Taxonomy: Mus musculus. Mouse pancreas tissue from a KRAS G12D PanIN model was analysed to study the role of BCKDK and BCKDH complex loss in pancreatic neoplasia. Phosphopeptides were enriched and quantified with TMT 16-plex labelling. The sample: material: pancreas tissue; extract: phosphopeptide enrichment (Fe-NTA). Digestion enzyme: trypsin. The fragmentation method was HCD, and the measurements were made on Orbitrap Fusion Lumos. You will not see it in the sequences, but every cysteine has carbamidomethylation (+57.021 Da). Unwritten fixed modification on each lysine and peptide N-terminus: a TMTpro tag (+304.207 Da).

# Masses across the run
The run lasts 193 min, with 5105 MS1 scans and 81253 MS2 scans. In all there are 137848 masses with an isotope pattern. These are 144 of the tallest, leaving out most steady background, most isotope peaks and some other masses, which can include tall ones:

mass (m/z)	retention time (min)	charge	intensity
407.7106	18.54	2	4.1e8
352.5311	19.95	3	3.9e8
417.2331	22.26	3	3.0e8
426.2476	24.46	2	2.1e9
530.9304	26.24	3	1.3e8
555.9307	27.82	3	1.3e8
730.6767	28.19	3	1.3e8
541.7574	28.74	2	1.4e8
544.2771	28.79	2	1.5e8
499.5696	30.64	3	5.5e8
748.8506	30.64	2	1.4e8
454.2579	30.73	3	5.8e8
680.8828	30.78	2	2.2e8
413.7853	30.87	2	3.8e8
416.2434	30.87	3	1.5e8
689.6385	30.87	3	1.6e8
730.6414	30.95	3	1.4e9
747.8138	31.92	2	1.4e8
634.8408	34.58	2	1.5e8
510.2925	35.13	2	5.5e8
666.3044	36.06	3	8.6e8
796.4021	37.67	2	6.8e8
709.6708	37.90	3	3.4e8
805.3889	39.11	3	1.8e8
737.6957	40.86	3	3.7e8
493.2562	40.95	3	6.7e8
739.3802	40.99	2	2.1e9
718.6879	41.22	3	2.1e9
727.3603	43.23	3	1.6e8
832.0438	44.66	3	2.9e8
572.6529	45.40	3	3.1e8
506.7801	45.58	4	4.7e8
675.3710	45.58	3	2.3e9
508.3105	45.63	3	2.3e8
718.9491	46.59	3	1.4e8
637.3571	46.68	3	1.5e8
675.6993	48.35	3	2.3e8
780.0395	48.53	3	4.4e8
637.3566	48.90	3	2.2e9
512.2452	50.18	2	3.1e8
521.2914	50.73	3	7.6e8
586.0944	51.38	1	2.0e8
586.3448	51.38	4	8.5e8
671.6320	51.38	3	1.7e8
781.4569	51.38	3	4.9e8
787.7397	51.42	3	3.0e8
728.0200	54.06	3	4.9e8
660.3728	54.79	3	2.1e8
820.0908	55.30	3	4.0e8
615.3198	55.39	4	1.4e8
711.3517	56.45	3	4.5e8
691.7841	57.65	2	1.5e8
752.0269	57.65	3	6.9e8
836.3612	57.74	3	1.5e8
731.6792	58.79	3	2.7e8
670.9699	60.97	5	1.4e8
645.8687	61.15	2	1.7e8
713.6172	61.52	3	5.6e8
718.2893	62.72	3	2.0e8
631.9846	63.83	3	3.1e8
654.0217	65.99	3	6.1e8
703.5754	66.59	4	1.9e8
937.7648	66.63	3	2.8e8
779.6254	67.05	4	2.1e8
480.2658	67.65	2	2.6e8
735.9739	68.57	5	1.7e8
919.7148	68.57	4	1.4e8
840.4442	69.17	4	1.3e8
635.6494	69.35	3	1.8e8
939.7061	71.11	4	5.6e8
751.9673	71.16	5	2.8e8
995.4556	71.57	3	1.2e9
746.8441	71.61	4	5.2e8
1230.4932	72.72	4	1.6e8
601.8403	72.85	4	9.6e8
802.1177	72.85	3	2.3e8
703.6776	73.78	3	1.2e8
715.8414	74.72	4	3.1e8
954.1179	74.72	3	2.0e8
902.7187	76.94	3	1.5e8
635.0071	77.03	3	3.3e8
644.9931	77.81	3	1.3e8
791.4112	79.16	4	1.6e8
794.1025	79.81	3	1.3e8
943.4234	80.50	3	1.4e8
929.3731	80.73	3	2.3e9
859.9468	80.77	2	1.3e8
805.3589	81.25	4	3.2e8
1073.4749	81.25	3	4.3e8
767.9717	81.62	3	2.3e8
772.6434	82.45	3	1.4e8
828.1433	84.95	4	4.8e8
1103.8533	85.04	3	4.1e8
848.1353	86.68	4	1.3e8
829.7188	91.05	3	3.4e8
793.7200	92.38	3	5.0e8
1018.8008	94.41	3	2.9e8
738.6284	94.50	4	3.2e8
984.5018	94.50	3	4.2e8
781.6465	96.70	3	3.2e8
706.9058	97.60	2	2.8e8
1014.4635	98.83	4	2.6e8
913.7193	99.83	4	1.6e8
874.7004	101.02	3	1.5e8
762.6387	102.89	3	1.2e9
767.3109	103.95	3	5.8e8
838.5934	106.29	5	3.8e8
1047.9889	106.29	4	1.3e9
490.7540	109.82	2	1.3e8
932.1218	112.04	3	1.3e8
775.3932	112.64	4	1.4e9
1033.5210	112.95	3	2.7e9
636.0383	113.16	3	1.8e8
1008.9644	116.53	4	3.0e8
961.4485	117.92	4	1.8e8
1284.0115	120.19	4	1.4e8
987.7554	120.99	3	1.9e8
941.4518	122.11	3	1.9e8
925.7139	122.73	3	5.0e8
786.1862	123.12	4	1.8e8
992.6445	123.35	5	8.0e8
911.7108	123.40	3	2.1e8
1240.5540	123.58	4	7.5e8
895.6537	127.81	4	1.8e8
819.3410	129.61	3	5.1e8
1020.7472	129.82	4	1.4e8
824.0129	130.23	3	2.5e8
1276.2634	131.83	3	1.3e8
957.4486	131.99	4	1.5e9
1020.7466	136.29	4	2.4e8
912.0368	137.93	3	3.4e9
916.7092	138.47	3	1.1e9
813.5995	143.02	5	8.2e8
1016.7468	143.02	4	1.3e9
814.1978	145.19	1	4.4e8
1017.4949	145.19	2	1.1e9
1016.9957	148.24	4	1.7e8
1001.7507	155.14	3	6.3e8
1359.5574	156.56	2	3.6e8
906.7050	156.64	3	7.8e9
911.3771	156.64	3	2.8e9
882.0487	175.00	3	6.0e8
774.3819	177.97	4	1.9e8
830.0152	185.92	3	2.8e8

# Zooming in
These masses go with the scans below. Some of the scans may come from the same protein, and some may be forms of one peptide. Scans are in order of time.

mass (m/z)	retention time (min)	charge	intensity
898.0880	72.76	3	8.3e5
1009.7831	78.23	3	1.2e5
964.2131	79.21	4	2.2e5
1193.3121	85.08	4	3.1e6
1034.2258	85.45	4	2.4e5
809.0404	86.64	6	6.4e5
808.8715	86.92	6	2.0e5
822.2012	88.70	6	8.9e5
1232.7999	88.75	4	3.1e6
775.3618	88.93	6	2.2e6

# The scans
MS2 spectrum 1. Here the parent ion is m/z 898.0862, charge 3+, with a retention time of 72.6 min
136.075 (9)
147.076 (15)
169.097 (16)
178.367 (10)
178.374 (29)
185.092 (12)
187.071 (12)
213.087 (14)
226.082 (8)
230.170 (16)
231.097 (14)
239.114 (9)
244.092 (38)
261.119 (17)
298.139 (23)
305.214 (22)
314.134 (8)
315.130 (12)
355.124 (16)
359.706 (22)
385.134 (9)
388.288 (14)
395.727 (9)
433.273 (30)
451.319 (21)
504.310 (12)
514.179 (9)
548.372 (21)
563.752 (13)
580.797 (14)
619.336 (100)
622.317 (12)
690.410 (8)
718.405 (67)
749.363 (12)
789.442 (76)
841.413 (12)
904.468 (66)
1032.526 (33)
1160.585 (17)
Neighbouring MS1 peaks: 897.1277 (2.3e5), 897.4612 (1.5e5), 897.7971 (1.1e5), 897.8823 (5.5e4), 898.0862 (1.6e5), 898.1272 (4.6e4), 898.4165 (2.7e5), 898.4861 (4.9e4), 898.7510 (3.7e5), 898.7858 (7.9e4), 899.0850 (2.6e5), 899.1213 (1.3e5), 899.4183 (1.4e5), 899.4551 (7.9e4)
Labelled peaks: 147.076: y1 +Q | 261.119: y2 +N | 433.273: b1 +Q | 504.310: b2 +A | 619.336: b3 +D | 718.405: b4 +V | 789.442: b5 +A | 904.468: b6 +D | 1032.526: b7 +Q | 1160.585: b8 +Q | 244.092: y2-NH3 | 690.410: a4 | 169.097: int(PA) | 187.071: int(AD) | 213.087: int(TE-H2O) | 231.097: int(TE) | 298.139: int(PAE) | 315.130: int(ADQ) | 305.214: intact tag
Peptide candidates: {"QADVADQQTTELPAENGETENQ": "90%"}
From: Non-histone chromosomal protein HMG-14 (Hmgn1, P18608)

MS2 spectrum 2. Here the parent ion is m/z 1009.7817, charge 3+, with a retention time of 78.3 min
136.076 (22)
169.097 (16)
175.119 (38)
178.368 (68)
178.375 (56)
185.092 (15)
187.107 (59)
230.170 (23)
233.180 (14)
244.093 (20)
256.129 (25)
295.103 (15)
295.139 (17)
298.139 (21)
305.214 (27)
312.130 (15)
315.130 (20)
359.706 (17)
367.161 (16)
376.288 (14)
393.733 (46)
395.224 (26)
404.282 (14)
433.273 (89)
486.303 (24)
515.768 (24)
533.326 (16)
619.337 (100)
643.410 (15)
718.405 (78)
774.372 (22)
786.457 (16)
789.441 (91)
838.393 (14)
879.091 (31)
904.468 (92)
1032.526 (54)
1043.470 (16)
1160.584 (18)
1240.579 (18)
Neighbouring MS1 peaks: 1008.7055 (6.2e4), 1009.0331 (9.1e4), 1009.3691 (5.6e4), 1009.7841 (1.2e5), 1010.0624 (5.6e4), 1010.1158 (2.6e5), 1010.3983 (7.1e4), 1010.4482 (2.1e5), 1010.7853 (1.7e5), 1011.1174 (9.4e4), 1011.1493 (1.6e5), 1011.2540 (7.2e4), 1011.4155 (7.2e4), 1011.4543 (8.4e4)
Compared with scan 1, this peptide measures about 335.09 Da heavier. The peaks in common include scan 1's b1, b3, b4, b5, b6, b7 and b8.
Labelled peaks: 187.107: y2 +PA | 433.273: b1 +Q | 619.337: b3 +AD | 718.405: b4 +V | 789.441: b5 +A | 904.468: b6 +D | 1032.526: b7 +Q | 1160.584: b8 +Q | 169.097: y2-H2O | 256.129: y3-H3PO4 | 486.303: b2-H2O | 244.093: int(DQ) | 298.139: int(PAE) | 315.130: int(ADQ) | 305.214: intact tag
Peptide candidates: {"QADVADQQTTELPAENGETENQS(ph)PA": "85%"}
From: Non-histone chromosomal protein HMG-14 (Hmgn1, P18608)

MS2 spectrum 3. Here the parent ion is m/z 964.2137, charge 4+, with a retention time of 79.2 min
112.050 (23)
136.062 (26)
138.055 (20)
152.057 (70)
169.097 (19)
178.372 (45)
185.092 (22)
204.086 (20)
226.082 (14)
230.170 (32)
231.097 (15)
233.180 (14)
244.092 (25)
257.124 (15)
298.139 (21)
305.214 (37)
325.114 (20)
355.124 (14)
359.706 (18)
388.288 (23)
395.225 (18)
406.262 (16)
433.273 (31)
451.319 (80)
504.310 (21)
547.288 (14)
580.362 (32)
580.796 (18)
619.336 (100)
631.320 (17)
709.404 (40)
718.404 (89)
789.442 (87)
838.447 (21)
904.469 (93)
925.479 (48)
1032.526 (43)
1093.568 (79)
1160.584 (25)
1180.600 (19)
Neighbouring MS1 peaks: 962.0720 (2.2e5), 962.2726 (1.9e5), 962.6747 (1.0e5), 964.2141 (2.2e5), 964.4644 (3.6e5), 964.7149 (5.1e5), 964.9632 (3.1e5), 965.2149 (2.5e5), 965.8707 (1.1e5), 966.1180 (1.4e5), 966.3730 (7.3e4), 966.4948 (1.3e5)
Relative to scan 1, the neutral mass is about 1161.59 Da heavier. Shared peaks include scan 1's b1, b2, b3, b4, b5, b6, b7 and b8.
Labelled peaks: 451.319: y1 +K | 580.362: y2 +E | 709.404: y3 +E | 838.447: y4 +E | 925.479: y5 +S | 1093.568: y7 +PA | 547.288: y7++ | 1180.600: y8 +S | 433.273: b1 +Q | 504.310: b2 +A | 619.336: b3 +D | 718.404: b4 +V | 789.442: b5 +A | 904.469: b6 +D | 1032.526: b7 +Q | 1160.584: b8 +Q | 169.097: int(PA) | 185.092: int(SP) | 231.097: int(TE) | 244.092: int(DQ) | 257.124: int(QQ) | 298.139: int(PAE) | 305.214: intact tag
Peptide candidates: {"QADVADQQTTELPAENGETENQSPASEEEK": "99%"}
From: Non-histone chromosomal protein HMG-14 (Hmgn1, P18608)

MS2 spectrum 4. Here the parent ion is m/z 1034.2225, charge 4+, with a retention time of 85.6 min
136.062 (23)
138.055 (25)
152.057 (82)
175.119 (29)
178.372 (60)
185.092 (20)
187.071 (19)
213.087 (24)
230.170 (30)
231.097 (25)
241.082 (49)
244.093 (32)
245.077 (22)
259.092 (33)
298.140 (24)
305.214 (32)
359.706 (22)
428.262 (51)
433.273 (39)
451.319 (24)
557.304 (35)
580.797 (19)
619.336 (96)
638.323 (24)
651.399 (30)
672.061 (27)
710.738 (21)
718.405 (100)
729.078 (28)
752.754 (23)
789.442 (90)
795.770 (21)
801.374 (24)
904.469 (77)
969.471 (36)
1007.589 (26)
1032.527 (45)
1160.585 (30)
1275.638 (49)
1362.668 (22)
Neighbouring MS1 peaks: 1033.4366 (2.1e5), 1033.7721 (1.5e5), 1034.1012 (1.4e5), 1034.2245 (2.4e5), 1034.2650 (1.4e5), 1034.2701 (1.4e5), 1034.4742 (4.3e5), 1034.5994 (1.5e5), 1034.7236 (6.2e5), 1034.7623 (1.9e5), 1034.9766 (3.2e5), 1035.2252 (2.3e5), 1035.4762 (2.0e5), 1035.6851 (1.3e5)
Relative to scan 2, this peptide measures about 1106.54 Da heavier. Recurring here: that scan's b1, b3, b4, b5, b6, b7 and b8.
Labelled peaks: 651.399: y3 +KEA | 433.273: b1 +Q | 619.336: b3 +AD | 718.405: b4 +V | 789.442: b5 +A | 904.469: b6 +D | 1032.527: b7 +Q | 1160.585: b8 +Q | 1275.638: y9-H3PO4 | 638.323: y9-H3PO4++ | 185.092: int(SP) | 187.071: int(AD) | 213.087: int(TE-H2O) | 231.097: int(TE) | 241.082: int(EE-H2O) | 244.093: int(DQ) | 259.092: int(EE) | 298.140: int(PAE) | 305.214: intact tag
Peptide candidates: {"QADVADQQTTELPAENGETENQSPAS(ph)EEEKEA": "85%"}
From: Non-histone chromosomal protein HMG-14 (Hmgn1, P18608)

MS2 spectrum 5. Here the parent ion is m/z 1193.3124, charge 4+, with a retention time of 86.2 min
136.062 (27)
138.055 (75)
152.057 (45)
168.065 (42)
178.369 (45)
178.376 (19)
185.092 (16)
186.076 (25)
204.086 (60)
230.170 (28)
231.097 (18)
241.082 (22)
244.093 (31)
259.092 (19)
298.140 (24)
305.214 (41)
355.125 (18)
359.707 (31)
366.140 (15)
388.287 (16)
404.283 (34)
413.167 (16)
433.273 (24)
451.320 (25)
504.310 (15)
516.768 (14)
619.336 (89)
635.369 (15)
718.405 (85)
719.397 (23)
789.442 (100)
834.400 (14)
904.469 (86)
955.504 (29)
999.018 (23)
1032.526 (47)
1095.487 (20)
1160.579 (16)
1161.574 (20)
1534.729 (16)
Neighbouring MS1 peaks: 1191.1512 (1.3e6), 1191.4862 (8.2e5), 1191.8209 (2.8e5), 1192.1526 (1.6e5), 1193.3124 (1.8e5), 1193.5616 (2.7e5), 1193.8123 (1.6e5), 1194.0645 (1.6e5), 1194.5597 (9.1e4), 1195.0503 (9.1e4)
Labelled peaks: 433.273: b1 +Q | 504.310: b2 +A | 619.336: b3 +D | 718.405: b4 +V | 789.442: b5 +A | 904.469: b6 +D | 1032.526: b7 +Q | 1160.579: b8 +Q | 635.369: y3-H3PO4 | 955.504: y12-H3PO4++ | 999.018: y13-H3PO4++ | 298.140: int(PAE) | 305.214: intact tag | 1161.574: b8 iso1
Peptide candidates: {"QADVADQQTTELPAENGETENQSPASEEEKEAKS(ph)D with an M+2 precursor": "70%", "QADVADQQTTELPAENGETENQSPAS(ph)EEEKEAKSD with an M+2 precursor": "10%"}
Positional isomers that this scan does not fully resolve.
From: Non-histone chromosomal protein HMG-14 (Hmgn1, P18608)

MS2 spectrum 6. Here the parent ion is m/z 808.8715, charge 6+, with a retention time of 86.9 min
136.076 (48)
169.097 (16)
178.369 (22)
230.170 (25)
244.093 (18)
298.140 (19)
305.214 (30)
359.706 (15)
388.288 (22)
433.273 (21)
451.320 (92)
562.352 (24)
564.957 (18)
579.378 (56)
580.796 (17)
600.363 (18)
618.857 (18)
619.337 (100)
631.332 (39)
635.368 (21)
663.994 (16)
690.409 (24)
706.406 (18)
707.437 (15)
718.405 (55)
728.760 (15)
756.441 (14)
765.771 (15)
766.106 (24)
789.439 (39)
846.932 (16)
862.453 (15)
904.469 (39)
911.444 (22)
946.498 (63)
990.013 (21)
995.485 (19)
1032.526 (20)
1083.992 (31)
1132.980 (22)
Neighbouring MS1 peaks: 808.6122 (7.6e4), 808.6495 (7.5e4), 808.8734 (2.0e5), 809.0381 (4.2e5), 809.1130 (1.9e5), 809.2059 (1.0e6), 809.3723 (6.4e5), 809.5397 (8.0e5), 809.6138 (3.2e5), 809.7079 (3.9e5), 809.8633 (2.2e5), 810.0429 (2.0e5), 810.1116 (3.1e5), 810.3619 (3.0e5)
Against scan 4, the neutral mass is about 714.32 Da heavier. The peaks in common include scan 4's b1, b3, b4, b5, b6 and b7.
Labelled peaks: 433.273: b1 +Q | 619.337: b3 +AD | 718.405: b4 +V | 789.439: b5 +A | 904.469: b6 +D | 1032.526: b7 +Q | 635.368: y3-H3PO4 | 706.406: y4-H3PO4 | 911.444: y10-H3PO4++ | 995.485: y12-H3PO4++ | 690.409: a4 | 298.140: int(PAE) | 305.214: intact tag
Peptide candidates: {"QADVADQQTTELPAENGETENQSPAS(ph)EEEKEAKS(ph)D": "65%", "QADVADQQTTELPAENGETENQS(ph)PASEEEKEAKS(ph)D": "15%"}
Positional isomers that this scan does not fully resolve.
From: Non-histone chromosomal protein HMG-14 (Hmgn1, P18608), if the peptide is right

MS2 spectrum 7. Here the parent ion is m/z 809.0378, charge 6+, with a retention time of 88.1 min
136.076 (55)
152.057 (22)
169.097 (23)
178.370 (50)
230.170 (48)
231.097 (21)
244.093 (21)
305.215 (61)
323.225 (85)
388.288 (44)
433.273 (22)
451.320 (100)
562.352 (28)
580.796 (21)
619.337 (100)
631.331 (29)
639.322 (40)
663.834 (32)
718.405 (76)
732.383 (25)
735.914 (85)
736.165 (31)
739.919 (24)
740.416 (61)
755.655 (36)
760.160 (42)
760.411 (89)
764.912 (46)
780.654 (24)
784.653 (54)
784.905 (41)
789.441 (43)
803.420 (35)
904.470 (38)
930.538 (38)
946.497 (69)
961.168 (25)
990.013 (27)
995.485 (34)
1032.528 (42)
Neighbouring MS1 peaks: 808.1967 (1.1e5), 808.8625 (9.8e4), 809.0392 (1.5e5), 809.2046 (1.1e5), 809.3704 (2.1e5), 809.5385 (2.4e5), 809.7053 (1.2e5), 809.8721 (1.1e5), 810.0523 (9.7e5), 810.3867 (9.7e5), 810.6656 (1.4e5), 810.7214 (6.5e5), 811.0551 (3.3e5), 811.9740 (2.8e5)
Labelled peaks: 433.273: b1 +Q | 619.337: b3 +AD | 718.405: b4 +V | 789.441: b5 +A | 904.470: b6 +D | 1032.528: b7 +Q | 995.485: y12-H3PO4++ | 305.215: intact tag
Peptide candidates: {"QADVADQQTTELPAENGETENQSPAS(ph)EEEKEAKS(ph)D with an M+1 precursor": "25%", "QADVADQQTT(ph)ELPAEN(deam)GET(ph)ENQSPASEEEKEAKSD": "10%", "QADVADQQTTELPAENGETENQS(ph)PASEEEKEAKS(ph)D with an M+1 precursor": "5%"}
From: Non-histone chromosomal protein HMG-14 (Hmgn1, P18608), if the peptide is right

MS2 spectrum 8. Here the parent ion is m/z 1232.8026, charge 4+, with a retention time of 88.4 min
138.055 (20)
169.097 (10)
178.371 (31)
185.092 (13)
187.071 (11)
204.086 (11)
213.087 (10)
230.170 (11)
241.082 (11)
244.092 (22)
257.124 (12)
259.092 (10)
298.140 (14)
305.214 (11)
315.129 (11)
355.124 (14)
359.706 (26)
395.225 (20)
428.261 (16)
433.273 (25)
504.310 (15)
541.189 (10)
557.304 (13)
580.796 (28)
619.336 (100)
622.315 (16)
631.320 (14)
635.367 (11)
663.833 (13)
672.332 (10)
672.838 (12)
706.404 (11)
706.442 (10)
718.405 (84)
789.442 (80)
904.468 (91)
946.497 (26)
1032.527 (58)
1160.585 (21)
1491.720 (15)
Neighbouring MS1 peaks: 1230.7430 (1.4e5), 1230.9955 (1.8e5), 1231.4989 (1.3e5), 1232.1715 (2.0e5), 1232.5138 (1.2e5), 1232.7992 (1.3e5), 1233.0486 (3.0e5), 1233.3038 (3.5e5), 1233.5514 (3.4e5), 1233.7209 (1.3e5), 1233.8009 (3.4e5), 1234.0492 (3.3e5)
Labelled peaks: 433.273: b1 +Q | 504.310: b2 +A | 619.336: b3 +D | 718.405: b4 +V | 789.442: b5 +A | 904.468: b6 +D | 1032.527: b7 +Q | 1160.585: b8 +Q | 1491.720: b11 +TTE | 635.367: y3-H3PO4 | 706.404: y4-H3PO4 | 169.097: int(PA) | 187.071: int(AD) | 241.082: int(EE-H2O) | 244.092: int(DQ) | 257.124: int(QQ) | 259.092: int(EE) | 298.140: int(PAE) | 315.129: int(ADQ) | 305.214: intact tag
Peptide candidates: {"QADVADQQTTELPAENGETENQS(ph)PAS(ph)EEEKEAKS(ph)D": "40%", "QADVADQQTTELPAENGET(ph)ENQS(ph)PASEEEKEAKS(ph)D": "20%", "QADVADQQTT(ph)ELPAENGETENQS(ph)PASEEEKEAKS(ph)D": "5%", "QADVADQQT(ph)TELPAENGETENQS(ph)PASEEEKEAKS(ph)D": "5%"}
Positional isomers that this scan does not fully resolve.
From: Non-histone chromosomal protein HMG-14 (Hmgn1, P18608), if the peptide is right

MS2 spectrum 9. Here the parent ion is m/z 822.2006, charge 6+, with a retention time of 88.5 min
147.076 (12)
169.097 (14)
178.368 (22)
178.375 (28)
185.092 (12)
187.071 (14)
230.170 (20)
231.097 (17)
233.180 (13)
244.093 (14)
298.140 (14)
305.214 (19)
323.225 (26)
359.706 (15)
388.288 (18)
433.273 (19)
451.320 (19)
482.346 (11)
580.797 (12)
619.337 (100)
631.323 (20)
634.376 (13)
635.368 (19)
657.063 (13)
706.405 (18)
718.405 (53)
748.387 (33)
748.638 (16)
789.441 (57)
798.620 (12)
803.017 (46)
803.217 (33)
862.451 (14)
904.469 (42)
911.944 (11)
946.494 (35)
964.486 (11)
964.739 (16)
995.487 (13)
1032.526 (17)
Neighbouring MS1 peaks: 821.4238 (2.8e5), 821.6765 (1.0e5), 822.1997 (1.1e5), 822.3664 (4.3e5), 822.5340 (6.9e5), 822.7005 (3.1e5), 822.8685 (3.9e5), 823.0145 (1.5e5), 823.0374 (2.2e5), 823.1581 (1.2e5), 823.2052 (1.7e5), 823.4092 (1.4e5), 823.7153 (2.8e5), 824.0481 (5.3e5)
Against scan 4, this peptide measures about 794.30 Da heavier. Recurring here: that scan's b1, b3, b4, b5, b6 and b7.
Labelled peaks: 433.273: b1 +Q | 619.337: b3 +AD | 718.405: b4 +V | 789.441: b5 +A | 904.469: b6 +D | 1032.526: b7 +Q | 635.368: y3-H3PO4 | 706.405: y4-H3PO4 | 634.376: y6-H3PO4++ | 995.487: y12-H3PO4++ | 298.140: int(PAE) | 305.214: intact tag
Peptide candidates: {"QADVADQQTTELPAENGETENQS(ph)PAS(ph)EEEKEAKS(ph)D": "55%", "QADVADQQTT(ph)ELPAENGETENQSPAS(ph)EEEKEAKS(ph)D": "10%", "QADVADQQTTELPAENGET(ph)ENQSPAS(ph)EEEKEAKS(ph)D": "5%", "QADVADQQTT(ph)ELPAENGETENQS(ph)PASEEEKEAKS(ph)D": "5%"}
Positional isomers that this scan does not fully resolve.
From: Non-histone chromosomal protein HMG-14 (Hmgn1, P18608), if the peptide is right

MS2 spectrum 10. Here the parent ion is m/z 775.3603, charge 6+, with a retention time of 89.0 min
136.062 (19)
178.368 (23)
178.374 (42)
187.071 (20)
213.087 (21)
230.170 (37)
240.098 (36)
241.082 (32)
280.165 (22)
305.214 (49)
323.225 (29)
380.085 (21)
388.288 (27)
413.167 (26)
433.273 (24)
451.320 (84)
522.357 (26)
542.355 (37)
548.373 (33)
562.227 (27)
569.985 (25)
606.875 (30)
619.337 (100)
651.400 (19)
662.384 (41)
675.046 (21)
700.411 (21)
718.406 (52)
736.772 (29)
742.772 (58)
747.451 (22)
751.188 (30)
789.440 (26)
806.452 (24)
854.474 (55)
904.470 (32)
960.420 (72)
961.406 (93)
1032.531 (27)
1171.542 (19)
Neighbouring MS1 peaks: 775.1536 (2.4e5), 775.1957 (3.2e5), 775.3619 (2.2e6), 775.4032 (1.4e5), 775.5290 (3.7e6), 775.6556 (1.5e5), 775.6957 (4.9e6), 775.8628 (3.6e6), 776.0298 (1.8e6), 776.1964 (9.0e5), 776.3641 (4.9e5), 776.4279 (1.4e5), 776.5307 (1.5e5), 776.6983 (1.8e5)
Labelled peaks: 451.320: y1 +K | 522.357: y2 +A | 651.400: y3 +E | 542.355: y4++ +K | 606.875: y5++ +E | 433.273: b1 +Q | 619.337: b3 +AD | 718.406: b4 +V | 789.440: b5 +A | 904.470: b6 +D | 1032.531: b7 +Q | 854.474: y10-H3PO4++ | 305.214: intact tag
Peptide candidates: {"QADVADQQTTELPAENGETENQS(ph)PAS(ph)EEEKEAK with an M+1 precursor": "35%", "QADVADQQT(ph)T(ph)ELPAEN(deam)GETENQSPASEEEKEAK": "20%", "QADVADQQT(ph)TELPAENGETENQSPAS(ph)EEEKEAK with an M+1 precursor": "10%", "QADVADQQTT(ph)ELPAENGETENQSPAS(ph)EEEKEAK with an M+1 precursor": "5%"}
From: Non-histone chromosomal protein HMG-14 (Hmgn1, P18608), if the peptide is right

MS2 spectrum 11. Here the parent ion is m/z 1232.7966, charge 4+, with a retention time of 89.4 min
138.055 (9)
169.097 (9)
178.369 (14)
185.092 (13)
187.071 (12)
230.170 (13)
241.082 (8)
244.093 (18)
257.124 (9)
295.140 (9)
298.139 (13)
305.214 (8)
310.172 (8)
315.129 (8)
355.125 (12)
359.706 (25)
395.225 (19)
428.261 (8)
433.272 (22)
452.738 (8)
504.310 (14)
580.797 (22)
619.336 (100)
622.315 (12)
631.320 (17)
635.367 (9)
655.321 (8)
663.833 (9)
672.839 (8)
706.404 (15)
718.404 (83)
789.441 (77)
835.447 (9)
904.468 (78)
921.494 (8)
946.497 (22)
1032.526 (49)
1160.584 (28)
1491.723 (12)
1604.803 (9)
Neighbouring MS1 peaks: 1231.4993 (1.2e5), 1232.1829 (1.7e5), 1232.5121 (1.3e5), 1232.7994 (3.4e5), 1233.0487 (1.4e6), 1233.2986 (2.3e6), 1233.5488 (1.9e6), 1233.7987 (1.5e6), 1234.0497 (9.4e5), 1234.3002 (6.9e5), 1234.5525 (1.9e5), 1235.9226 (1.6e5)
Labelled peaks: 433.272: b1 +Q | 504.310: b2 +A | 619.336: b3 +D | 718.404: b4 +V | 789.441: b5 +A | 904.468: b6 +D | 1032.526: b7 +Q | 1160.584: b8 +Q | 1491.723: b11 +TTE | 1604.803: b12 +L | 635.367: y3-H3PO4 | 706.404: y4-H3PO4 | 835.447: y5-H3PO4 | 169.097: int(PA) | 187.071: int(AD) | 244.093: int(DQ) | 257.124: int(QQ) | 298.139: int(PAE) | 315.129: int(ADQ) | 305.214: intact tag
Peptide candidates: {"QADVADQQTTELPAENGETENQS(ph)PAS(ph)EEEKEAKS(ph)D": "50%", "QADVADQQTTELPAENGET(ph)ENQS(ph)PASEEEKEAKS(ph)D": "25%", "QADVADQQTTELPAENGET(ph)ENQSPAS(ph)EEEKEAKS(ph)D": "5%"}
Positional isomers that this scan does not fully resolve.
From: Non-histone chromosomal protein HMG-14 (Hmgn1, P18608), if the peptide is right

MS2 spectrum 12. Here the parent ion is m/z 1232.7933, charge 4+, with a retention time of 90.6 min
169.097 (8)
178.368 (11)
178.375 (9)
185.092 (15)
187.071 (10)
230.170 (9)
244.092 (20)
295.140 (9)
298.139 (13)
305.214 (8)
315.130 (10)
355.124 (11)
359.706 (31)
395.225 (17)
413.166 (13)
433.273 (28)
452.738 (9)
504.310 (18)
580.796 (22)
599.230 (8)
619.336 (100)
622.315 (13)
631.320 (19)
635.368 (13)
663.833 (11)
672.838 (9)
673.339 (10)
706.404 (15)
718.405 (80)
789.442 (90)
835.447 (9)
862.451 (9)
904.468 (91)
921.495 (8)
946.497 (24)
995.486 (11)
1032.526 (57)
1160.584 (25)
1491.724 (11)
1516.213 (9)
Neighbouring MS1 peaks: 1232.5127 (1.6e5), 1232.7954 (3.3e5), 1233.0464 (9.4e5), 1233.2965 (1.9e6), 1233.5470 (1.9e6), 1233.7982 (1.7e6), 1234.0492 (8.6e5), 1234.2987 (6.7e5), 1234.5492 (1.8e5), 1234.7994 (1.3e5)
Compared with scan 4, the neutral mass is about 794.28 Da heavier. Recurring here: scan 4's b1, b3, b4, b5, b6, b7 and b8.
Labelled peaks: 433.273: b1 +Q | 504.310: b2 +A | 619.336: b3 +D | 718.405: b4 +V | 789.442: b5 +A | 904.468: b6 +D | 1032.526: b7 +Q | 1160.584: b8 +Q | 1491.724: b11 +TTE | 635.368: y3-H3PO4 | 706.404: y4-H3PO4 | 835.447: y5-H3PO4 | 995.486: y12-H3PO4++ | 169.097: int(PA) | 187.071: int(AD) | 244.092: int(DQ) | 298.139: int(PAE) | 315.130: int(ADQ) | 305.214: intact tag
Peptide candidates: {"QADVADQQTTELPAENGETENQS(ph)PAS(ph)EEEKEAKS(ph)D": "70%", "QADVADQQTTELPAENGET(ph)ENQSPAS(ph)EEEKEAKS(ph)D": "5%"}
Positional isomers that this scan does not fully resolve.
From: Non-histone chromosomal protein HMG-14 (Hmgn1, P18608), if the peptide is right

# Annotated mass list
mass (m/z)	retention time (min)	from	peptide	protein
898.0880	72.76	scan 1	QADVADQQTTELPAENGETENQ	Hmgn1
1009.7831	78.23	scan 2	QADVADQQTTELPAENGETENQS(ph)PA	Hmgn1
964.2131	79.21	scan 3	QADVADQQTTELPAENGETENQSPASEEEK	Hmgn1
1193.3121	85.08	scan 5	QADVADQQTTELPAENGETENQSPASEEEKEAKS(ph)D with an M+2 precursor (site uncertain)	Hmgn1
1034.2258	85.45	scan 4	QADVADQQTTELPAENGETENQSPAS(ph)EEEKEA	Hmgn1
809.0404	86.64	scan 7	QADVADQQTTELPAENGETENQSPAS(ph)EEEKEAKS(ph)D with an M+1 precursor (only a guess)	Hmgn1, if the peptide is right
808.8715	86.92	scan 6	QADVADQQTTELPAENGETENQSPAS(ph)EEEKEAKS(ph)D (uncertain)	Hmgn1, if the peptide is right
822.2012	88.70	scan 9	QADVADQQTTELPAENGETENQS(ph)PAS(ph)EEEKEAKS(ph)D (uncertain)	Hmgn1, if the peptide is right
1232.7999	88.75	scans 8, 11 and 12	QADVADQQTTELPAENGETENQS(ph)PAS(ph)EEEKEAKS(ph)D (uncertain)	Hmgn1, if the peptide is right
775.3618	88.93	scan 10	QADVADQQTTELPAENGETENQS(ph)PAS(ph)EEEKEAK with an M+1 precursor (only a guess)	Hmgn1, if the peptide is right

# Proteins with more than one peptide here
- Scans 1, 2, 3, 4 and 5: 5 peptides of Non-histone chromosomal protein HMG-14 (Hmgn1, P18608). These scans cover residues 62-96 of its 96 residues. Scans 6, 7, 8, 9, 10, 11 and 12 may belong here too.